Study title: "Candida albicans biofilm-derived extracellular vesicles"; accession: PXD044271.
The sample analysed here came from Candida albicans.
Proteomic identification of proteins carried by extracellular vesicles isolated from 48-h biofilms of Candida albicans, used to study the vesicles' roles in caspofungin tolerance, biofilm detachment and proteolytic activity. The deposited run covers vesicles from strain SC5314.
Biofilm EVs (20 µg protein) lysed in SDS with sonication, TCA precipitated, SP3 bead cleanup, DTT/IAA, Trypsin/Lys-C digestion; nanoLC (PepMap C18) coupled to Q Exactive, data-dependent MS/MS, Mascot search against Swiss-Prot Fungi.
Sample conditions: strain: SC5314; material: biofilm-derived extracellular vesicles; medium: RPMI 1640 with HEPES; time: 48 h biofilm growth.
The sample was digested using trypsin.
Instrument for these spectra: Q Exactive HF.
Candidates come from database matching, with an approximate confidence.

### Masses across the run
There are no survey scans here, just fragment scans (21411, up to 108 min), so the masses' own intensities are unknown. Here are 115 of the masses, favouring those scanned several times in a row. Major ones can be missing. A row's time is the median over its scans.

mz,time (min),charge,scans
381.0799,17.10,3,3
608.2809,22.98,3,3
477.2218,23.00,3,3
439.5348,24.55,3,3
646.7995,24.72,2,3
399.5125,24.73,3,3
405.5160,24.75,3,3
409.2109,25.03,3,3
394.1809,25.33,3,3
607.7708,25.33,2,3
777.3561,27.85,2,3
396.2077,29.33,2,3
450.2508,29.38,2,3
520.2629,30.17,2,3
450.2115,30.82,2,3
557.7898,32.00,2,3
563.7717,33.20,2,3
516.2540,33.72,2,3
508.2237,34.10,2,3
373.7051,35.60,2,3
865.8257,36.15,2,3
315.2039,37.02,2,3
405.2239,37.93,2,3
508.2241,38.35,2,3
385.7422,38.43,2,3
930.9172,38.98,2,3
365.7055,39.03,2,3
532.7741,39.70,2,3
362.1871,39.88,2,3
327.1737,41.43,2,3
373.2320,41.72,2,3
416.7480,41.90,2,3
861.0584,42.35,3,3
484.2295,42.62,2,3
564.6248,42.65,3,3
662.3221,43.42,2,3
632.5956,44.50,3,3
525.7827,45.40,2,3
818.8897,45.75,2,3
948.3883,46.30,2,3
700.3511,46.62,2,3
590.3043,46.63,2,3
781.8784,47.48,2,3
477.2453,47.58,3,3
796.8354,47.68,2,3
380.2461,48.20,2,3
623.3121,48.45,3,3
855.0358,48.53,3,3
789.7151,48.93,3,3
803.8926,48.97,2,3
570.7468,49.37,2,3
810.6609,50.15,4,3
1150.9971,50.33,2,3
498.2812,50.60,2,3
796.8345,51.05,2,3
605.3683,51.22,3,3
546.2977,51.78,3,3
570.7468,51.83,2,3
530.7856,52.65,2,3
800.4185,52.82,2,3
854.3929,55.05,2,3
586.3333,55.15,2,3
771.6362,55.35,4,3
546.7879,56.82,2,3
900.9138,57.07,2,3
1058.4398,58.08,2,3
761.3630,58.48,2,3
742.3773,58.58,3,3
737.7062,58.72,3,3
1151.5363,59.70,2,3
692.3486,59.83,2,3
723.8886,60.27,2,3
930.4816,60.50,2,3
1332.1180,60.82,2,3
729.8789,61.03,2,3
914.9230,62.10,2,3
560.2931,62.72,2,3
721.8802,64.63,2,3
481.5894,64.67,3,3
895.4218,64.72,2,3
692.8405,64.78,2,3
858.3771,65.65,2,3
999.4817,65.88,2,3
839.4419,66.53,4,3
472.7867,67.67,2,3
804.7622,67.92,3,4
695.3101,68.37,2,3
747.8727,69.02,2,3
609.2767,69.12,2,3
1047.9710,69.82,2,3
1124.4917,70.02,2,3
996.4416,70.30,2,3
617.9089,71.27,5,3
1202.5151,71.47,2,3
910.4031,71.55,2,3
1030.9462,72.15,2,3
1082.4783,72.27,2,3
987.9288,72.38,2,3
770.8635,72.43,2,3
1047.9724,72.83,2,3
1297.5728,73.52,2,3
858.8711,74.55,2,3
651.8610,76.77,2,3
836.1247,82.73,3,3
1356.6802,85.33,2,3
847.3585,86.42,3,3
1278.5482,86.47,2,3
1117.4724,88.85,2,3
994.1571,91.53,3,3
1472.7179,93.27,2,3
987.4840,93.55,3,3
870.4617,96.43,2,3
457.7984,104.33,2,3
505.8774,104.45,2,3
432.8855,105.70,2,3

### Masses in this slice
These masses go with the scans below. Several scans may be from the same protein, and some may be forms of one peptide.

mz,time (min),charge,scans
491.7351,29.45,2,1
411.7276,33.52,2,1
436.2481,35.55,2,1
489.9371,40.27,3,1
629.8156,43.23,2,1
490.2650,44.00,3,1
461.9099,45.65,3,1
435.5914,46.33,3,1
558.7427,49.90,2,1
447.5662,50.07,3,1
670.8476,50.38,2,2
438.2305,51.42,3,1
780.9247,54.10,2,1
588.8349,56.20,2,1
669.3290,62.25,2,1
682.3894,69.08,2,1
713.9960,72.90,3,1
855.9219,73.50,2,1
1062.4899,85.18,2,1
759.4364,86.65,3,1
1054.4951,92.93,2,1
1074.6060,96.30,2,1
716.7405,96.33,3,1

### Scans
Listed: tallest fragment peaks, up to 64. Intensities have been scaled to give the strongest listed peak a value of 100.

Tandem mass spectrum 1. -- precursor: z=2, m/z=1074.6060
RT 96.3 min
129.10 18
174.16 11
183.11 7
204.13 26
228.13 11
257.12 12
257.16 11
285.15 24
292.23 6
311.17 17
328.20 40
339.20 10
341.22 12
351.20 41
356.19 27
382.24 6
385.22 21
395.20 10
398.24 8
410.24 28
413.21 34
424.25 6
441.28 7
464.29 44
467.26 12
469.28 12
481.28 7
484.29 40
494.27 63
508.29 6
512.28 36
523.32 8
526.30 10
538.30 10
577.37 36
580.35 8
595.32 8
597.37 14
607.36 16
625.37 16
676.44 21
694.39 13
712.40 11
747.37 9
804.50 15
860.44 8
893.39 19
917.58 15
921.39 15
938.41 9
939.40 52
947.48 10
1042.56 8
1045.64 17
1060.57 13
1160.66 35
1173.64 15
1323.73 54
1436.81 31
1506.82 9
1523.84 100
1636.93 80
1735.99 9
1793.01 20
Marked peaks: y2+ (204.13), y3+ (351.20), y4+ (464.29), y5+ (577.37), y6+ (676.44), y7+ (804.50), y8+ (917.58), y9+ (1045.64), y10+ (1160.66), y11+ (1323.73), y12+ (1436.81), y13+ (1523.84), y14+ (1636.93), y15+ (1735.99), y16+ (1793.01), b3+ (228.13), b4+ (285.15), b5+ (356.19), b6+ (413.21), b7+ (512.28), b8+ (625.37), b9+ (712.40), y13-NH3+ (1506.82), b6-H2O+ (395.20), b7-H2O+ (494.27), b8-H2O+ (607.36), b9-H2O+ (694.39), a2+ (129.10), a4+ (257.16), a5+ (328.20), a6+ (385.22), a7+ (484.29), a8+ (597.37), internal-AGAG (257.12), internal-LQV (341.22), internal-QLQV (469.28)
Possible identities:
  GVAGAGVISLYDQLQVILFGK | 0.99
Protein: ADP/ATP translocase (PET9, Q5A516)

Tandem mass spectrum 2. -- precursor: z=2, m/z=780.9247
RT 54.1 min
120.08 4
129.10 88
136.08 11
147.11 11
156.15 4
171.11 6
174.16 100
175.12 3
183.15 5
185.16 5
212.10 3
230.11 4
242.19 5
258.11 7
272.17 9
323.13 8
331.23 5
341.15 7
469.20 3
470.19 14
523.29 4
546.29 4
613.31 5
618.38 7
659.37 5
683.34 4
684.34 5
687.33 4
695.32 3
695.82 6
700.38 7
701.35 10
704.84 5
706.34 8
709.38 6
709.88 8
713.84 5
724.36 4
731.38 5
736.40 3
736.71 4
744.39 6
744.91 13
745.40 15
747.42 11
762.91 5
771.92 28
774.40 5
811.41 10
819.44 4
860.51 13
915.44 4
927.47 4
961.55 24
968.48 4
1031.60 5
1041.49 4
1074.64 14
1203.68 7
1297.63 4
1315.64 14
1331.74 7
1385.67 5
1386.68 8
Marked peaks: y1+ (147.11), y3+ (331.23), y6+ (618.38), y7+ (747.42), y8+ (860.51), y9+ (961.55), y10+ (1074.64), y11+ (1203.68), y12+ (1331.74), b2+ (230.11), b6+ (701.35), y1-H2O+ (129.10), y2-H2O+ (242.19), b2-H2O+ (212.10), b3-NH3+ (341.15), b4-H2O+ (469.20), b4-NH3+ (470.19), b6-H2O+ (683.34), p-H2O++ (771.92)
Possible identities:
  QTQELTIESTVAIK | 0.99
Protein: asparagine--tRNA ligase (DED81, Q59R18)

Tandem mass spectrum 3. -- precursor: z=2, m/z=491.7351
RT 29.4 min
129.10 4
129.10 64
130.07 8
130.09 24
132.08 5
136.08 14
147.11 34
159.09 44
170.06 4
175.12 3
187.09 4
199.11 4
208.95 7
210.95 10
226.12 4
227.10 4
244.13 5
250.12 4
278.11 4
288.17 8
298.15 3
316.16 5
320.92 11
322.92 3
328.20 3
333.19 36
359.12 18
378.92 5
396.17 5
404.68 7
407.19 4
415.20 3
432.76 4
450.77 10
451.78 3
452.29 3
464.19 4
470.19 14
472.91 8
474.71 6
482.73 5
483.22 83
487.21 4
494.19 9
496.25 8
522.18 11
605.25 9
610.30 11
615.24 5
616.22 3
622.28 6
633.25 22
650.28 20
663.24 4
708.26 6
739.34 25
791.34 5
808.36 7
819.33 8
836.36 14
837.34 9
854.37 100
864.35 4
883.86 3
Marked peaks: y1+ (147.11), y2+ (333.19), y3+ (496.25), y4+ (610.30), y5+ (739.34), y6+ (854.37), b2+ (244.13), b4+ (487.21), b5+ (650.28), b6+ (836.36), y1-H2O+ (129.10), y1-NH3+ (130.09), y2-NH3+ (316.16), y6-NH3+ (837.34), b2-H2O+ (226.12), b2-NH3+ (227.10), b4-NH3+ (470.19), b5-NH3+ (633.25), b6-NH3+ (819.33), a5+ (622.28), a6+ (808.36), p-H2O++ (482.73), p-NH3++ (483.22), internal-NY-CO (250.12), internal-NY (278.11), internal-DEN (359.12), internal-NYW (464.19), internal-DENY (522.18), imm Y (136.08), imm W (159.09)
Possible identities:
  KDENYWK | 0.99
Protein: ADP/ATP translocase (PET9, Q5A516)

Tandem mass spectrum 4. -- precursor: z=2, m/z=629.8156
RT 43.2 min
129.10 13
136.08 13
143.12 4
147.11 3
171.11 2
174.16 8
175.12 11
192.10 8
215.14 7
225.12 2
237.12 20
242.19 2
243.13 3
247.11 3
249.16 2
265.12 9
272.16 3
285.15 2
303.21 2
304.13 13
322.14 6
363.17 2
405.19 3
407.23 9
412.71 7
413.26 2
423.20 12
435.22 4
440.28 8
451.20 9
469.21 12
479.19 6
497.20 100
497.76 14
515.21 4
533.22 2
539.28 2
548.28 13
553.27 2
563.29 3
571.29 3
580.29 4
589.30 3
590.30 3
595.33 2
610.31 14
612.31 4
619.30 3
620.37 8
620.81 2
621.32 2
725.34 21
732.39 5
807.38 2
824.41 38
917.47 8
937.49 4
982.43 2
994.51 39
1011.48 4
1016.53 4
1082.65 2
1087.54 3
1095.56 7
Marked peaks: y1+ (175.12), y2+ (303.21), y4+ (610.31), y5+ (725.34), y5++ (363.17), y6+ (824.41), y6++ (412.71), y7+ (937.49), y8+ (994.51), y8++ (497.76), y9+ (1095.56), y9++ (548.28), b2+ (265.12), b3+ (322.14), b4+ (435.22), y6-NH3+ (807.38), y9-H2O++ (539.28), b2-H2O+ (247.11), b3-H2O+ (304.13), a2+ (237.12), a4+ (407.23), p-H2O++ (620.81), internal-GI-CO (143.12), internal-GI (171.11), internal-TGI (272.16), imm Y (136.08)
Possible identities:
  YTGIVDC[Carbamidomethyl]FKR | 0.99
Protein: ADP/ATP translocase (PET9, Q5A516)

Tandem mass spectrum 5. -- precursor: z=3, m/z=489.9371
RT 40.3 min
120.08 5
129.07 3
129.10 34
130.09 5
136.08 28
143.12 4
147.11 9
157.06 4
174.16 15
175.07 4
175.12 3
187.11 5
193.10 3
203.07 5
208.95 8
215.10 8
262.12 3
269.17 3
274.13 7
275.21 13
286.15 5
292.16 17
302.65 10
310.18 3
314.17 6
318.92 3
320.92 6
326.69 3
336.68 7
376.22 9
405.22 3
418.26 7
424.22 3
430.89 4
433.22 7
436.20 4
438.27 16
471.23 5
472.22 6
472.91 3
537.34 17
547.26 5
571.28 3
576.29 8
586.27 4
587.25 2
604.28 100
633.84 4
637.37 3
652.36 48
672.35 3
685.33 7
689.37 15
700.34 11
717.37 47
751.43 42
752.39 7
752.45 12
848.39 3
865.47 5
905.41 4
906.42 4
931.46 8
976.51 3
Marked peaks: y1+ (147.11), y2+ (275.21), y3+ (438.27), y4+ (537.34), y4++ (269.17), y5+ (652.36), y5++ (326.69), y6+ (751.43), y6++ (376.22), b2+ (286.15), b3+ (433.22), b4+ (547.26), b4++ (274.13), b5+ (604.28), b5++ (302.65), b6+ (717.37), b8+ (931.46), y1-H2O+ (129.10), y1-NH3+ (130.09), b5-H2O+ (586.27), b5-NH3+ (587.25), b6-NH3+ (700.34), a3+ (405.22), a5+ (576.29), a6+ (689.37), internal-VD-CO (187.11), internal-VD (215.10), internal-FN (262.12), internal-YK (292.16), internal-VDV (314.17), imm F (120.08), imm Y (136.08)
Possible identities:
  REFNGLVDVYKK | 0.99
Protein: ADP/ATP translocase (PET9, Q5A516)

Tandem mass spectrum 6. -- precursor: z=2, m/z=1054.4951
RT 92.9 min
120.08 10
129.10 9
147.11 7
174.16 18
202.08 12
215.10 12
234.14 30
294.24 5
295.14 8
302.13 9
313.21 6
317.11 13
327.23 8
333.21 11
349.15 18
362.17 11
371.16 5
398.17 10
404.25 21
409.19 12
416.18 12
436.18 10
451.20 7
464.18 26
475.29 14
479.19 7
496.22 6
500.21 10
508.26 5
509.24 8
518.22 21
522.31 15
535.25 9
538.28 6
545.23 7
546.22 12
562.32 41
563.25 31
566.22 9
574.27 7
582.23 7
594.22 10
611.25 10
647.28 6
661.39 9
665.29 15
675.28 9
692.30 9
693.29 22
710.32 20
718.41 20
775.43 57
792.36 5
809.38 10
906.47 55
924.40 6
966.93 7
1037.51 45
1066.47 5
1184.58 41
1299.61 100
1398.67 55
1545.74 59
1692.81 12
Marked peaks: y1+ (147.11), y2+ (234.14), y3+ (333.21), y4+ (404.25), y5+ (475.29), y6+ (562.32), y7+ (661.39), y8+ (718.41), y9+ (775.43), y10+ (906.47), y11+ (1037.51), y12+ (1184.58), y13+ (1299.61), y14+ (1398.67), y15+ (1545.74), y16+ (1692.81), b2+ (215.10), b3+ (302.13), b4+ (416.18), b5+ (563.25), b6+ (710.32), b7+ (809.38), b8+ (924.40), y1-H2O+ (129.10), b4-H2O+ (398.17), b5-H2O+ (545.23), b5-NH3+ (546.22), b6-H2O+ (692.30), b6-NH3+ (693.29), b7-NH3+ (792.36), a5+ (535.25), internal-SN (202.08), internal-FF (295.14), internal-DSN (317.11), internal-SNF (349.15), internal-FVD (362.17), internal-NFF (409.19), internal-DSNF (464.18), internal-SNFF (496.22), internal-NFFV (508.26), internal-FFVD (509.24), imm F (120.08)
Possible identities:
  VDSNFFVDFMMGGVSAAVSK | 0.99
Protein: ADP/ATP translocase (PET9, Q5A516)

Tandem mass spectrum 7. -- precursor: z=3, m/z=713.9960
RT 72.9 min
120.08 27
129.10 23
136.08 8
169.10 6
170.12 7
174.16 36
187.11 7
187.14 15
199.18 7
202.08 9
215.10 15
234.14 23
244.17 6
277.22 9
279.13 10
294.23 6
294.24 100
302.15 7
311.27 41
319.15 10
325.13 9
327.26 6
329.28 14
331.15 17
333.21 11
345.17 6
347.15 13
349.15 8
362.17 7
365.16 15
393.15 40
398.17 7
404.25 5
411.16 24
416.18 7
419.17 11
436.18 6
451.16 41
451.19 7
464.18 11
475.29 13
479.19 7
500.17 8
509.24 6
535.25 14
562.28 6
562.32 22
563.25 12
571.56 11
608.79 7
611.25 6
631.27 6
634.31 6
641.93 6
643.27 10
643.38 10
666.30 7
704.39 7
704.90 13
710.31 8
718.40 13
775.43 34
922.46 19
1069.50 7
Compared with scan 6, this peptide measures about 31.99 Da heavier. Recurring here: scan 6's b6+, y2+, y3+, y4+, y5+, y6+, y8+ and y9+. Shifted by that mass: that scan's y11+ to 1069.50.
Marked peaks: y2+ (234.14), y3+ (333.21), y4+ (404.25), y5+ (475.29), y6+ (562.32), y8+ (718.40), y9+ (775.43), y10+ (922.46), y11+ (1069.50), y11++ (535.25), y12++ (608.79), y13++ (666.30), b2+ (215.10), b4+ (416.18), b5+ (563.25), b6+ (710.31), y1-H2O+ (129.10), y7-H2O+ (643.38), b4-H2O+ (398.17), a2+ (187.11), internal-SNF (349.15), internal-FVD (362.17), internal-DSNF (464.18), internal-FFVD (509.24), imm F (120.08)
Possible identities:
  VDSNFFVDFM[Oxidation]M[Oxidation]GGVSAAVSK | 0.99
Protein: ADP/ATP translocase (PET9, Q5A516)

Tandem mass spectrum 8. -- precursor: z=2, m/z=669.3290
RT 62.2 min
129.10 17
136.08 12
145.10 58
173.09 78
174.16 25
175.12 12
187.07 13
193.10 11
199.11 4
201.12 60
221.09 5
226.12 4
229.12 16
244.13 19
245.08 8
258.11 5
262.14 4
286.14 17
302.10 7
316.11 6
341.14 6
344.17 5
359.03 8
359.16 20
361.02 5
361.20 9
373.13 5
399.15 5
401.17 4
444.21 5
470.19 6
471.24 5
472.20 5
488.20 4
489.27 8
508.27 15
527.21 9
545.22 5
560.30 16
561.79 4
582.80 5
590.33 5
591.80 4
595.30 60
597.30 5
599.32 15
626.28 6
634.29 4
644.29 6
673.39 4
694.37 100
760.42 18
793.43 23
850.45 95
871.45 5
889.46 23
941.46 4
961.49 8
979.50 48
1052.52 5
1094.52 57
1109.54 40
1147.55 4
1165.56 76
Marked peaks: y1+ (175.12), y2+ (361.20), y3+ (508.27), y4+ (595.30), y5+ (694.37), y6+ (793.43), y7+ (850.45), y8+ (979.50), y9+ (1094.52), y10+ (1165.56), b2+ (173.09), b3+ (244.13), b4+ (359.16), b5+ (488.20), b6+ (545.22), b7+ (644.29), y2-NH3+ (344.17), y8-H2O+ (961.49), y10-H2O+ (1147.55), b3-H2O+ (226.12), b4-H2O+ (341.14), b5-H2O+ (470.19), b6-H2O+ (527.21), b7-H2O+ (626.28), a2+ (145.10), internal-AD (187.07), internal-DE (245.08), internal-AAD (258.11), internal-EGV (286.14), internal-DEG (302.10), internal-ADE (316.11), internal-ADEG (373.13), internal-DEGV (401.17)
Possible identities:
  TAADEGVVSFWR | 0.99
Protein: ADP/ATP translocase (PET9, Q5A516)

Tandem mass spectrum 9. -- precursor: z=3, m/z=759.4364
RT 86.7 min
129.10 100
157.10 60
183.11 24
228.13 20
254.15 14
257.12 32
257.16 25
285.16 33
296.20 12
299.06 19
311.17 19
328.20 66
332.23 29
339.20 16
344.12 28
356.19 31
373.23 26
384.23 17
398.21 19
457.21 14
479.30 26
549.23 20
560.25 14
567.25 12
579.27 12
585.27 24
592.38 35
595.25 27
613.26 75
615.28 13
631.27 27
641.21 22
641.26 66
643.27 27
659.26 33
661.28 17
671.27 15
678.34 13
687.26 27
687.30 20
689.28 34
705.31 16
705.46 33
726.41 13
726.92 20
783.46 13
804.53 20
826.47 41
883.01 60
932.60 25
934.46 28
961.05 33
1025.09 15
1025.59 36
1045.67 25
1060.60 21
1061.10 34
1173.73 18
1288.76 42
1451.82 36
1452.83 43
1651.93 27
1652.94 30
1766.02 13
Compared with scan 1, the neutral mass is about 128.09 Da heavier. Shared peaks include scan 1's b3+, b4+ and b5+. Moved by the same mass: scan 1's y2+ to 332.23 (y3+ here), y3+ to 479.30 (y4+ here), y4+ to 592.38 (y5+ here), y5+ to 705.46 (y6+ here), y6+ to 804.53 (y7+ here).
Marked peaks: y3+ (332.23), y4+ (479.30), y5+ (592.38), y6+ (705.46), y7+ (804.53), y8+ (932.60), y9+ (1045.67), y10+ (1173.73), y11+ (1288.76), y12+ (1451.82), y12++ (726.41), y14+ (1651.93), y14++ (826.47), y15++ (883.01), y17++ (961.05), y19++ (1025.09), y20++ (1060.60), b2+ (157.10), b3+ (228.13), b4+ (285.16), b5+ (356.19), a2+ (129.10), a4+ (257.16), a5+ (328.20), internal-AGAG (257.12), y12++ 13C (726.92), y19++ 13C (1025.59), y20++ 13C (1061.10), y12+ 13C (1452.83), y14+ 13C (1652.94)
Possible identities:
  GVAGAGVISLYDQLQVILFGKK | 0.99
Protein: ADP/ATP translocase (PET9, Q5A516)

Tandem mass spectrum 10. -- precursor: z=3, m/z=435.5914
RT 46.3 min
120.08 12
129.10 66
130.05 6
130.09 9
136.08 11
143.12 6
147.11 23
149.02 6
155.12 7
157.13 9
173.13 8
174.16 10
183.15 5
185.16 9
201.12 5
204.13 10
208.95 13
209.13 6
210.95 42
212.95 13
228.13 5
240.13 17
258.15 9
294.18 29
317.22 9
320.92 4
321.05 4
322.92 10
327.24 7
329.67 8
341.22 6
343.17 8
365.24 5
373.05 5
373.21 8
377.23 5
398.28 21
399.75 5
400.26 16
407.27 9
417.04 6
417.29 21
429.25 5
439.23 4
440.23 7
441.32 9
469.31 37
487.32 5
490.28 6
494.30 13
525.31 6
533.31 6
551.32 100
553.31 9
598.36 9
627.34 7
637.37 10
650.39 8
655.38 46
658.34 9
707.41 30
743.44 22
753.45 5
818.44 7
Marked peaks: y1+ (147.11), y2+ (294.18), y3+ (407.27), y3++ (204.13), y4+ (494.30), y5+ (551.32), y6+ (650.39), y7+ (707.41), b3+ (327.24), b4+ (398.28), b5+ (469.31), b6+ (598.36), b7+ (655.38), y1-H2O+ (129.10), y1-NH3+ (130.09), y5-H2O+ (533.31), y8-H2O+ (818.44), b3-H2O++ (155.12), b7-H2O+ (637.37), a5+ (441.32), internal-SL-CO (173.13), internal-SL (201.12), internal-GSL-H2O (240.13), internal-GSL (258.15), internal-VVAA (341.22), imm F (120.08)
Possible identities:
  KVVAAEGVGSLFK | 0.99
Protein: ADP/ATP translocase (PET9, Q5A516)

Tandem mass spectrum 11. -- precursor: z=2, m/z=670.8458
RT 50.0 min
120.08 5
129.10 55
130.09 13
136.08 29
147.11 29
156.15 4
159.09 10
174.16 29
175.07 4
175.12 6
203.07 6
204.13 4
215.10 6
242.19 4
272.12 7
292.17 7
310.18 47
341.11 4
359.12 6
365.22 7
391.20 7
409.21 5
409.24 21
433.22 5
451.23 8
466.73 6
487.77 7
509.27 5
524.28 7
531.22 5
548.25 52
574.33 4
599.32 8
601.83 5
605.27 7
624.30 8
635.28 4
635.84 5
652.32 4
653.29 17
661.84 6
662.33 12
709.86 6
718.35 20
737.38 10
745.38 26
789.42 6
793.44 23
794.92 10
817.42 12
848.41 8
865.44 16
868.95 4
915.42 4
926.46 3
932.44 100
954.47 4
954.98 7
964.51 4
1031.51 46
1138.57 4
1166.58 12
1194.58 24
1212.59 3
Marked peaks: y1+ (147.11), y2+ (310.18), y3+ (409.24), y4+ (524.28), y7+ (793.44), b3+ (433.22), b4+ (548.25), b5+ (605.27), b6+ (718.35), b7+ (817.42), b7++ (409.21), b8+ (932.44), b8++ (466.73), b9+ (1031.51), b10+ (1194.58), y1-H2O+ (129.10), y1-NH3+ (130.09), y2-H2O+ (292.17), b4-NH3+ (531.22), b8-NH3+ (915.42), a7+ (789.42), a10+ (1166.58), p-H2O++ (661.84), p-NH3++ (662.33), internal-VD (215.10), imm F (120.08), imm Y (136.08)
Possible identities:
  REFN[Deamidated]GLVDVYK | 0.99
Protein: ADP/ATP translocase (PET9, Q5A516)

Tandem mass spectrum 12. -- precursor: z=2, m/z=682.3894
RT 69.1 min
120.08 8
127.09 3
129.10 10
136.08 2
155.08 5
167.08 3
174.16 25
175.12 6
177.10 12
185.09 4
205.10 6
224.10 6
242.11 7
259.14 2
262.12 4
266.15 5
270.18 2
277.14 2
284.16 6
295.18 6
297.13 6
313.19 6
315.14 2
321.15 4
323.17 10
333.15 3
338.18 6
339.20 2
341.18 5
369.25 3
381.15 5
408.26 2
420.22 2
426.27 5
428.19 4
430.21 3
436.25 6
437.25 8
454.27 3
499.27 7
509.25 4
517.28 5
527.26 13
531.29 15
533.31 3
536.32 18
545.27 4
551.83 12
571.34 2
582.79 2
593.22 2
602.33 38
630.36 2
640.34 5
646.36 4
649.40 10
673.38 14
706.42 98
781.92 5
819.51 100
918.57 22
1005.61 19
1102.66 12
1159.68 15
Marked peaks: y1+ (175.12), y2+ (338.18), y3+ (437.25), y4+ (536.32), y5+ (649.40), y6+ (706.42), y7+ (819.51), y8+ (918.57), y9+ (1005.61), y10+ (1102.66), y10++ (551.83), y11+ (1159.68), b2+ (205.10), b3+ (262.12), b6+ (545.27), y2-NH3+ (321.15), y3-NH3+ (420.22), y11-H2O++ (571.34), b5-H2O+ (428.19), b6-H2O+ (527.26), b7-H2O+ (640.34), a2+ (177.10), a6+ (517.28), p-H2O++ (673.38), internal-GP-CO (127.09), internal-GP (155.08), internal-PS-H2O (167.08), internal-PS (185.09), internal-GPS-H2O (224.10), internal-GPS (242.11), internal-PSV-H2O (266.15), internal-VIG (270.18), internal-PSV (284.16), internal-GPSV (341.18), internal-GIVV (369.25), internal-PSVIG (454.27), imm F (120.08), imm Y (136.08)
Possible identities:
  GFGPSVIGIVVYR | 0.99
Protein: ADP/ATP translocase (PET9, Q5A516)

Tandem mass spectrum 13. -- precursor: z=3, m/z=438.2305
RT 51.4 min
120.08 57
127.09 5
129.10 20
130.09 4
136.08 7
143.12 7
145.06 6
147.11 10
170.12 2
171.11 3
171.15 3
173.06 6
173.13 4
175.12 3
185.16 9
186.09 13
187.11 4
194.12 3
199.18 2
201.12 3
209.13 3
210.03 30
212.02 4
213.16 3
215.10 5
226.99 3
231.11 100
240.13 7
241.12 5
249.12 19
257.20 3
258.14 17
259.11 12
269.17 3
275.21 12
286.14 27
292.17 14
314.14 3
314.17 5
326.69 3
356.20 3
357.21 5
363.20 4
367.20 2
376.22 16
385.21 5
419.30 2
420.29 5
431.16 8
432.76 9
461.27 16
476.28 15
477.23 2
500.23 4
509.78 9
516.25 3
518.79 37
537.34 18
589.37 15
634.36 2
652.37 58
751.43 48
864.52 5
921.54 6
Compared with scan 5, this peptide measures about 155.12 Da lighter. Recurring here: that scan's y1+, y2+, y4+, y4++, y5+, y5++, y6+ and y6++.
Marked peaks: y1+ (147.11), y2+ (275.21), y4+ (537.34), y4++ (269.17), y5+ (652.37), y5++ (326.69), y6+ (751.43), y6++ (376.22), y7+ (864.52), y7++ (432.76), y8+ (921.54), y8++ (461.27), y9++ (518.79), y1-H2O+ (129.10), y1-NH3+ (130.09), y2-H2O+ (257.20), y5-H2O+ (634.36), y9-H2O++ (509.78), b2-H2O+ (259.11), b4-H2O+ (431.16), a2+ (249.12), internal-GL-CO (143.12), internal-N[Deamidated]G-CO (145.06), internal-GL (171.11), internal-N[Deamidated]G (173.06), internal-LV-CO (185.16), internal-VD-CO (187.11), internal-LV (213.16), internal-VD (215.10), internal-N[Deamidated]GL (286.14), internal-YK (292.17), internal-VDV (314.17), internal-N[Deamidated]GLV (385.21), internal-VDVY (477.23), imm F (120.08), imm Y (136.08)
Possible identities:
  EFN[Deamidated]GLVDVYKK | 0.99
Protein: ADP/ATP translocase (PET9, Q5A516)

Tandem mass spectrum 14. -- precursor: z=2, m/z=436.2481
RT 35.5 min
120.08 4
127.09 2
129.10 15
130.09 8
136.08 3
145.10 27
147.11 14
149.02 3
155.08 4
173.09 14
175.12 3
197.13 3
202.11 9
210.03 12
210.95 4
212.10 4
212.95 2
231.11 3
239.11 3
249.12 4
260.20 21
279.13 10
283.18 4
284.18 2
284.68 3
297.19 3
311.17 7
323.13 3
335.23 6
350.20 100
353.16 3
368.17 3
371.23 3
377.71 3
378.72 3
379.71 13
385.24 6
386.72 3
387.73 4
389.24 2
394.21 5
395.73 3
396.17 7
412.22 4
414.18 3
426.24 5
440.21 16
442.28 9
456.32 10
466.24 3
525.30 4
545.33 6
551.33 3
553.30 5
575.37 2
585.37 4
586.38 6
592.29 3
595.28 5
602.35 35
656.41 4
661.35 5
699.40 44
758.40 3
Marked peaks: y1+ (147.11), y2+ (260.20), y3+ (389.24), y5+ (545.33), y6+ (602.35), y7+ (699.40), y7++ (350.20), b2+ (173.09), y1-H2O+ (129.10), y1-NH3+ (130.09), y3-H2O+ (371.23), b2-H2O+ (155.08), a2+ (145.10), internal-PGG (212.10), internal-PGGV (311.17), internal-PGGVE (440.21), internal-PGGVEL (553.30)
Possible identities:
  TAPGGVELK | 0.95
Protein: asparagine--tRNA ligase (DED81, Q59R18)

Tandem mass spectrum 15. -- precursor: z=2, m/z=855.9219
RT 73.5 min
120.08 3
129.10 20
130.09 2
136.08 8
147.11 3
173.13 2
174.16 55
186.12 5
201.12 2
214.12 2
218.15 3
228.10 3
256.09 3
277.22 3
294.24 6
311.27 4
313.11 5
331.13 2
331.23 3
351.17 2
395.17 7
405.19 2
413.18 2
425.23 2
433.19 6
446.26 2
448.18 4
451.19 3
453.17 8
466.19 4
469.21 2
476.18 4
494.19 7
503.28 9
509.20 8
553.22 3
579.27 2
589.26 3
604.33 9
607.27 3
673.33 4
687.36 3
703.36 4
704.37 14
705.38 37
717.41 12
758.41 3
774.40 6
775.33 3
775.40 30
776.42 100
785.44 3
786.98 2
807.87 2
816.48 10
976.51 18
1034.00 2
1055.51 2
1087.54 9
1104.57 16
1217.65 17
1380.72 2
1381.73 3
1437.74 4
Marked peaks: y1+ (147.11), y2+ (218.15), y3+ (331.23), y4+ (446.26), y5+ (503.28), y6+ (604.33), y7+ (717.41), y8+ (816.48), y9+ (976.51), y10+ (1104.57), y11+ (1217.65), y12+ (1380.72), y13+ (1437.74), b4+ (331.13), b5+ (494.19), b6+ (607.27), y1-H2O+ (129.10), y1-NH3+ (130.09), y2-NH3+ (201.12), y10-NH3+ (1087.54), b3-H2O+ (256.09), b4-H2O+ (313.11), b5-H2O+ (476.18), b6-H2O+ (589.26), a5+ (466.19), a6+ (579.27), imm Y (136.08)
Possible identities:
  DGTGYLQC[Carbamidomethyl]VLTGDLAK | 0.99
Protein: asparagine--tRNA ligase (DED81, Q59R18)

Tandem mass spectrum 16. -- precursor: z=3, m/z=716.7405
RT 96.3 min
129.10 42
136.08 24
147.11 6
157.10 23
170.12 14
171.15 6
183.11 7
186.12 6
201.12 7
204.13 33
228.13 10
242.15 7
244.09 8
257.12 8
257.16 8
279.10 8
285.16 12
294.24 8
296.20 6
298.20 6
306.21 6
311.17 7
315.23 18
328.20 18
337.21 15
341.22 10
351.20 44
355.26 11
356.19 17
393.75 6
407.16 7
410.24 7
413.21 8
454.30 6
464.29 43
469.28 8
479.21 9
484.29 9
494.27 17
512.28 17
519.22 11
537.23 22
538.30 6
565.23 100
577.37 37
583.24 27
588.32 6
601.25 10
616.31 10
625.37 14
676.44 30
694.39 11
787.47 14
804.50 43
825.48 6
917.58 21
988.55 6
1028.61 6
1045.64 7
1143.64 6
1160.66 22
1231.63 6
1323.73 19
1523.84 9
Same neutral mass as scan 1, at another charge and at about the same time. Recurring here: scan 1's y5+, y6+, y7+, y8+, y9+, y10+, y11+ and y13+.
Marked peaks: y1+ (147.11), y2+ (204.13), y3+ (351.20), y4+ (464.29), y5+ (577.37), y6+ (676.44), y7+ (804.50), y8+ (917.58), y9+ (1045.64), y10+ (1160.66), y11+ (1323.73), y13+ (1523.84), b2+ (157.10), b3+ (228.13), b4+ (285.16), b5+ (356.19), b6+ (413.21), b7+ (512.28), b8+ (625.37), b10+ (825.48), b11+ (988.55), b13+ (1231.63), y2-H2O+ (186.12), y7-NH3+ (787.47), y9-NH3+ (1028.61), y10-NH3+ (1143.64), b7-H2O+ (494.27), b9-H2O+ (694.39), a2+ (129.10), a4+ (257.16), a5+ (328.20), a7+ (484.29), internal-IS-H2O (183.11), internal-IS (201.12), internal-QL (242.15), internal-DQ (244.09), internal-AGAG (257.12), internal-YD (279.10), internal-LQV (341.22), internal-YDQ (407.16), internal-LQVI (454.30), internal-QLQV (469.28), internal-SLYD (479.21), imm Y (136.08)
Possible identities:
  GVAGAGVISLYDQLQVILFGK | 0.99
Protein: ADP/ATP translocase (PET9, Q5A516)

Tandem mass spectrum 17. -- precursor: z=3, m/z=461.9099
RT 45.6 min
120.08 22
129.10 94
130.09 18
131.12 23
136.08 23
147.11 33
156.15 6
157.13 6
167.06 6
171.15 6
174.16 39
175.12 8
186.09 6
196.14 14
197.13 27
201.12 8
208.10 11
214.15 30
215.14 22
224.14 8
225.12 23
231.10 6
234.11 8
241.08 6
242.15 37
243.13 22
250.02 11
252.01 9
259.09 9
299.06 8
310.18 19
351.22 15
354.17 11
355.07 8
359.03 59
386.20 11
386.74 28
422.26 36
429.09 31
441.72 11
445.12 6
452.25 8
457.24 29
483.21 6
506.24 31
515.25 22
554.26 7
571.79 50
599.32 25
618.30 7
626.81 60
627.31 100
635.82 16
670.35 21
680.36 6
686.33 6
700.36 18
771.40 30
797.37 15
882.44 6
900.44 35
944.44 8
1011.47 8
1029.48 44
Marked peaks: y1+ (147.11), y2+ (310.18), y3+ (457.24), y5+ (700.36), y6+ (771.40), y6++ (386.20), y7+ (900.44), y8+ (1029.48), y8++ (515.25), y9++ (571.79), y10++ (635.82), b2+ (242.15), y1-H2O+ (129.10), y1-NH3+ (130.09), y4-H2O+ (554.26), y7-H2O+ (882.44), y7-H2O++ (441.72), y8-H2O+ (1011.47), y8-H2O++ (506.24), y10-H2O++ (626.81), y10-NH3++ (627.31), b2-H2O+ (224.14), b2-NH3+ (225.12), a2+ (214.15), internal-IE-CO (215.14), internal-EE-CO (231.10), internal-EE-H2O (241.08), internal-IE (243.13), internal-EE (259.09), imm F (120.08), imm Y (136.08)
Possible identities:
  IQIEEAKDFYK | 0.99
Protein: Dolichol-phosphate mannosyltransferase subunit 3 (DPM3, A0A1D8PLF1)

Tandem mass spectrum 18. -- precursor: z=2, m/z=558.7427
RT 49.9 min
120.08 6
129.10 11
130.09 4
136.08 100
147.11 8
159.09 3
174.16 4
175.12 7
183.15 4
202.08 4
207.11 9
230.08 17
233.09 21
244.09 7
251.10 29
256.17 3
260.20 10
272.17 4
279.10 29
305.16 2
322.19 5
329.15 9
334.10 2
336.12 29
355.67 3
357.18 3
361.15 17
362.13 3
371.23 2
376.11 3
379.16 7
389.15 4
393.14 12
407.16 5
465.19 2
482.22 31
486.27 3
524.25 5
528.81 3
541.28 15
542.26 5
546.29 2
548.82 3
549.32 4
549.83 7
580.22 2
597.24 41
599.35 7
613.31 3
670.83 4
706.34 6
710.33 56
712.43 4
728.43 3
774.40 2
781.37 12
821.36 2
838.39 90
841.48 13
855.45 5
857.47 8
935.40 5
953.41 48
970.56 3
Marked peaks: y1+ (175.12), y2+ (322.19), y3+ (482.22), y4+ (597.24), y5+ (710.33), y5++ (355.67), y6+ (781.37), y7+ (838.39), y8+ (953.41), b2+ (279.10), b3+ (336.12), b4+ (407.16), y2-NH3+ (305.16), y3-NH3+ (465.19), y4-NH3+ (580.22), y7-NH3+ (821.36), y8-H2O+ (935.40), b4-H2O+ (389.15), a2+ (251.10), a4+ (379.16), internal-DGA (244.09), internal-DGAL (357.18), imm F (120.08), imm Y (136.08)
Possible identities:
  YDGALDC[Carbamidomethyl]FR | 0.99
Protein: ADP/ATP translocase (PET9, Q5A516)

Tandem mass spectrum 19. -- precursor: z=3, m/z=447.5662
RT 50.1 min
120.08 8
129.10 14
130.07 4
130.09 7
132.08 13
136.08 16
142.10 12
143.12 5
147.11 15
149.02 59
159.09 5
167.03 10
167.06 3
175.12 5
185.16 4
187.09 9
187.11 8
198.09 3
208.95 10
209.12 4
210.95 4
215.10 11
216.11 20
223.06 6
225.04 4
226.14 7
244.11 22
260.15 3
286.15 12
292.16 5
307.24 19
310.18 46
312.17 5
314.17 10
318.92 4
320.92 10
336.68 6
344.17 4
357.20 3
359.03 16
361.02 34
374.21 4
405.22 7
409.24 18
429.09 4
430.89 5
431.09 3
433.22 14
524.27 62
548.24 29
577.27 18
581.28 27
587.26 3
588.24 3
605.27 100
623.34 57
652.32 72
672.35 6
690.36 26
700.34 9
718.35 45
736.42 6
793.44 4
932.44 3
The same neutral mass as scan 11, at another charge and at about the same time. Shared peaks include that scan's b5+, b6+, b8+, y1+, y2+, y3+, y4+ and y7+.
Marked peaks: y1+ (147.11), y2+ (310.18), y3+ (409.24), y4+ (524.27), y5+ (623.34), y5++ (312.17), y6+ (736.42), y7+ (793.44), b2+ (286.15), b3+ (433.22), b4+ (548.24), b5+ (605.27), b6+ (718.35), b8+ (932.44), y1-H2O+ (129.10), y1-NH3+ (130.09), y2-H2O+ (292.16), b5-H2O+ (587.26), b5-NH3+ (588.24), b6-H2O+ (700.34), a3+ (405.22), a5+ (577.27), a6+ (690.36), internal-VD-CO (187.11), internal-VD (215.10), internal-VDV (314.17), imm F (120.08), imm Y (136.08)
Possible identities:
  REFN[Deamidated]GLVDVYK | 0.99
Protein: ADP/ATP translocase (PET9, Q5A516)

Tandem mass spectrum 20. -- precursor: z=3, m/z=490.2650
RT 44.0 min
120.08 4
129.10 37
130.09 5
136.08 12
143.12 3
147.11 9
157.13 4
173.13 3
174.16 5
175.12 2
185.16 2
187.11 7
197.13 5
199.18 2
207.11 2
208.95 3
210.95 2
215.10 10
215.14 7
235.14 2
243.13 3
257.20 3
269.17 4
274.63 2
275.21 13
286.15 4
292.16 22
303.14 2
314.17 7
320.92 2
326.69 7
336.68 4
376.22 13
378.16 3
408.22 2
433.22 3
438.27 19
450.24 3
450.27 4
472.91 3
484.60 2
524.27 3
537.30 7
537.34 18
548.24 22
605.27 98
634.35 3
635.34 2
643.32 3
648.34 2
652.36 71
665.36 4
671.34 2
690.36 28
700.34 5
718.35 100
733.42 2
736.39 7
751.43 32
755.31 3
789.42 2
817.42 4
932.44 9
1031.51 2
Compared with scan 5, this peptide measures about 0.98 Da heavier. Shared peaks include scan 5's y2+, y3+, y4+, y4++, y5+, y5++, y6+ and y6++. Moved by the same mass, divided by the ion's charge: scan 5's b4+ to 548.24, b4++ to 274.63, b5+ to 605.27, b5++ to 303.14, b6+ to 718.35.
Marked peaks: y1+ (147.11), y2+ (275.21), y3+ (438.27), y4+ (537.34), y4++ (269.17), y5+ (652.36), y5++ (326.69), y6+ (751.43), y6++ (376.22), b2+ (286.15), b3+ (433.22), b4+ (548.24), b4++ (274.63), b5+ (605.27), b5++ (303.14), b6+ (718.35), b7+ (817.42), b8+ (932.44), b9+ (1031.51), y1-H2O+ (129.10), y1-NH3+ (130.09), y2-H2O+ (257.20), y5-H2O+ (634.35), y5-NH3+ (635.34), y6-H2O+ (733.42), b6-H2O+ (700.34), a6+ (690.36), a7+ (789.42), internal-VD-CO (187.11), internal-VD (215.10), internal-YK (292.16), internal-VDV (314.17), internal-DVY (378.16), imm F (120.08), imm Y (136.08)
Possible identities:
  REFN[Deamidated]GLVDVYKK | 0.99
Protein: ADP/ATP translocase (PET9, Q5A516)

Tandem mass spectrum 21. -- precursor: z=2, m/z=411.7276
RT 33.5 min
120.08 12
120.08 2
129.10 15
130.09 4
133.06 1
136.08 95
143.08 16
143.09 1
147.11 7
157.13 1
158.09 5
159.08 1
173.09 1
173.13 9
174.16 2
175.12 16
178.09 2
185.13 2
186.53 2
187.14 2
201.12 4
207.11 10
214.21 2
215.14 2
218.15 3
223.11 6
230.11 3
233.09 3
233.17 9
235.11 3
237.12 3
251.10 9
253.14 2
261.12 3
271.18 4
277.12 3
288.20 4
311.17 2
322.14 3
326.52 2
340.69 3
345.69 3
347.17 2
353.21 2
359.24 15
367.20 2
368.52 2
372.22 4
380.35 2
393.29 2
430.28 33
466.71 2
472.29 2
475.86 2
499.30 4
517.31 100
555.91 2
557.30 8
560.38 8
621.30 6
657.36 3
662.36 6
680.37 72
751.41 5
Marked peaks: y1+ (175.12), y2+ (288.20), y3+ (359.24), y4+ (430.28), y5+ (517.31), y6+ (680.37), y6++ (340.69), y7+ (751.41), b2+ (143.08), y1-NH3+ (158.09), y2-NH3+ (271.18), y5-H2O+ (499.30), y6-H2O+ (662.36), y7-H2O++ (367.20), internal-AI-CO (157.13), internal-SA (159.08), internal-AI (185.13), internal-AY-CO (207.11), internal-YS-CO (223.11), internal-SAA (230.11), internal-YS-H2O (233.09), internal-AY (235.11), internal-YS (251.10), internal-AYS (322.14), imm Y (136.08)
Possible identities:
  AAYSAAIR | 0.99
Protein: asparagine--tRNA ligase (DED81, Q59R18)

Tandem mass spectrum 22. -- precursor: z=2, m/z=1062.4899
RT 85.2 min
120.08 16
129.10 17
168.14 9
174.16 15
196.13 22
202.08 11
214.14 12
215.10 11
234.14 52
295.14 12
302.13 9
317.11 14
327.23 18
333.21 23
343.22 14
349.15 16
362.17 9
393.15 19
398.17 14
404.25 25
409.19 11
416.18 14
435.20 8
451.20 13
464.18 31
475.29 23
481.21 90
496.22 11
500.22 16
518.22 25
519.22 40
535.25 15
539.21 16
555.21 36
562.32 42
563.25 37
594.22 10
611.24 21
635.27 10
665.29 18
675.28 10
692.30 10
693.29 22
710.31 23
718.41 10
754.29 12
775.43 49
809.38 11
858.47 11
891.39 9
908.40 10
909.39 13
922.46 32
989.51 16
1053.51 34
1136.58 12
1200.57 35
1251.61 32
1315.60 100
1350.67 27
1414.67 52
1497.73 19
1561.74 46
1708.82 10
Compared with scan 7, the neutral mass is about 16.00 Da lighter. Shared peaks include that scan's y2+, y3+, y4+, y5+, y6+, y8+, y9+ and y10+. Moved by the same mass: scan 7's y11+ to 1053.51.
Marked peaks: y2+ (234.14), y3+ (333.21), y4+ (404.25), y5+ (475.29), y6+ (562.32), y8+ (718.41), y9+ (775.43), y10+ (922.46), y11+ (1053.51), y12+ (1200.57), y13+ (1315.60), y14+ (1414.67), y15+ (1561.74), y16+ (1708.82), b2+ (215.10), b3+ (302.13), b4+ (416.18), b5+ (563.25), b6+ (710.31), b7+ (809.38), y1-H2O+ (129.10), y10-CH4SO+ (858.47), y11-CH4SO+ (989.51), y12-CH4SO+ (1136.58), y13-CH4SO+ (1251.61), y14-CH4SO+ (1350.67), y15-CH4SO+ (1497.73), b4-H2O+ (398.17), b6-H2O+ (692.30), b6-NH3+ (693.29), a5+ (535.25), internal-SN (202.08), internal-FF (295.14), internal-DSN (317.11), internal-SNF (349.15), internal-FVD (362.17), internal-NFF (409.19), internal-DSNF (464.18), internal-SNFF (496.22), imm F (120.08)
Possible identities:
  VDSNFFVDFMM[Oxidation]GGVSAAVSK | 0.98
Protein: ADP/ATP translocase (PET9, Q5A516)

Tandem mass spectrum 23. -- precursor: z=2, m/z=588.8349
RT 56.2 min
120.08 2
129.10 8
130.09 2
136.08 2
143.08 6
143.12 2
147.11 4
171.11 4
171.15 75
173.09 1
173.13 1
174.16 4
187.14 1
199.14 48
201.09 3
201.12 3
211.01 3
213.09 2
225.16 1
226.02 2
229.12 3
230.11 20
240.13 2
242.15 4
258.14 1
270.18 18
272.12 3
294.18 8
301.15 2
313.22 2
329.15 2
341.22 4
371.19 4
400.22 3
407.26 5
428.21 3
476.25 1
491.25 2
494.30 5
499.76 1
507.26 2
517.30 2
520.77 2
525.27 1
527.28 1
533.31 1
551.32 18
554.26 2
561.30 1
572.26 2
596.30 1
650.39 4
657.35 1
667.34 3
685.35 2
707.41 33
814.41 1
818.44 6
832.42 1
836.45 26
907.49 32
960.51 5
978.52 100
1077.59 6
Against scan 10, this peptide measures about 128.10 Da lighter. The peaks in common include scan 10's y1+, y2+, y3+, y4+, y5+, y6+ and y7+. Moved by the same mass: that scan's b3+ to 199.14 (b2+ here), b4+ to 270.18 (b3+ here), b5+ to 341.22 (b4+ here), b7+ to 527.28 (b6+ here).
Marked peaks: y1+ (147.11), y2+ (294.18), y3+ (407.26), y4+ (494.30), y5+ (551.32), y6+ (650.39), y7+ (707.41), y8+ (836.45), y9+ (907.49), y10+ (978.52), y11+ (1077.59), b2+ (199.14), b3+ (270.18), b4+ (341.22), b6+ (527.28), y1-H2O+ (129.10), y1-NH3+ (130.09), y5-H2O+ (533.31), y8-H2O+ (818.44), y10-H2O+ (960.51), a2+ (171.15), a4+ (313.22), internal-AA (143.08), internal-VA-CO (143.12), internal-VA (171.11), internal-AE-CO (173.09), internal-SL-CO (173.13), internal-AE (201.09), internal-SL (201.12), internal-GSL-H2O (240.13), internal-VAA (242.15), internal-GSL (258.14), internal-AAE (272.12), internal-GVGS (301.15), internal-AAEG (329.15), internal-VAAE (371.19), imm F (120.08)
Possible identities:
  VVAAEGVGSLFK | 0.99
Protein: ADP/ATP translocase (PET9, Q5A516)

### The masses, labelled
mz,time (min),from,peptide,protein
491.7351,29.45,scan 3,KDENYWK,PET9
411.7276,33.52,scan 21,AAYSAAIR,DED81
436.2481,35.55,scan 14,TAPGGVELK,DED81
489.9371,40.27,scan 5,REFNGLVDVYKK,PET9
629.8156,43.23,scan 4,YTGIVDC[Carbamidomethyl]FKR,PET9
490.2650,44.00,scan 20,REFN[Deamidated]GLVDVYKK,PET9
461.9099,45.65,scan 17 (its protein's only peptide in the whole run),IQIEEAKDFYK,DPM3 (rests on one peptide)
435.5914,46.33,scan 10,KVVAAEGVGSLFK,PET9
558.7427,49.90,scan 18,YDGALDC[Carbamidomethyl]FR,PET9
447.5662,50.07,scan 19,REFN[Deamidated]GLVDVYK,PET9
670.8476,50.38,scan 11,REFN[Deamidated]GLVDVYK,PET9
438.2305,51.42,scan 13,EFN[Deamidated]GLVDVYKK,PET9
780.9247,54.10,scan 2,QTQELTIESTVAIK,DED81
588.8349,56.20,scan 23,VVAAEGVGSLFK,PET9
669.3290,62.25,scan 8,TAADEGVVSFWR,PET9
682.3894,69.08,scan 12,GFGPSVIGIVVYR,PET9
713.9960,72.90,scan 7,VDSNFFVDFM[Oxidation]M[Oxidation]GGVSAAVSK,PET9
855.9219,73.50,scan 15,DGTGYLQC[Carbamidomethyl]VLTGDLAK,DED81
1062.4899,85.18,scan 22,VDSNFFVDFMM[Oxidation]GGVSAAVSK,PET9
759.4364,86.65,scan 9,GVAGAGVISLYDQLQVILFGKK,PET9
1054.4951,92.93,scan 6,VDSNFFVDFMMGGVSAAVSK,PET9
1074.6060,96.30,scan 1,GVAGAGVISLYDQLQVILFGK,PET9
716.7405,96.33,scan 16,GVAGAGVISLYDQLQVILFGK,PET9

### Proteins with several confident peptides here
- Scans 1, 3, 4, 5, 6, 7, 8, 9, 10, 11, 12, 13, 16, 18, 19, 20, 22 and 23: 13 peptides of ADP/ATP translocase (PET9, Q5A516). These scans cover residues 2-21, 50-71, 102-108, 151-162, 175-187, 248-269 and 278-299 of its 301 residues.
- Scans 2, 14, 15 and 21: 4 peptides of asparagine--tRNA ligase (DED81, Q59R18). These scans cover residues 152-167, 170-183, 194-202 and 253-260 of its 552 residues.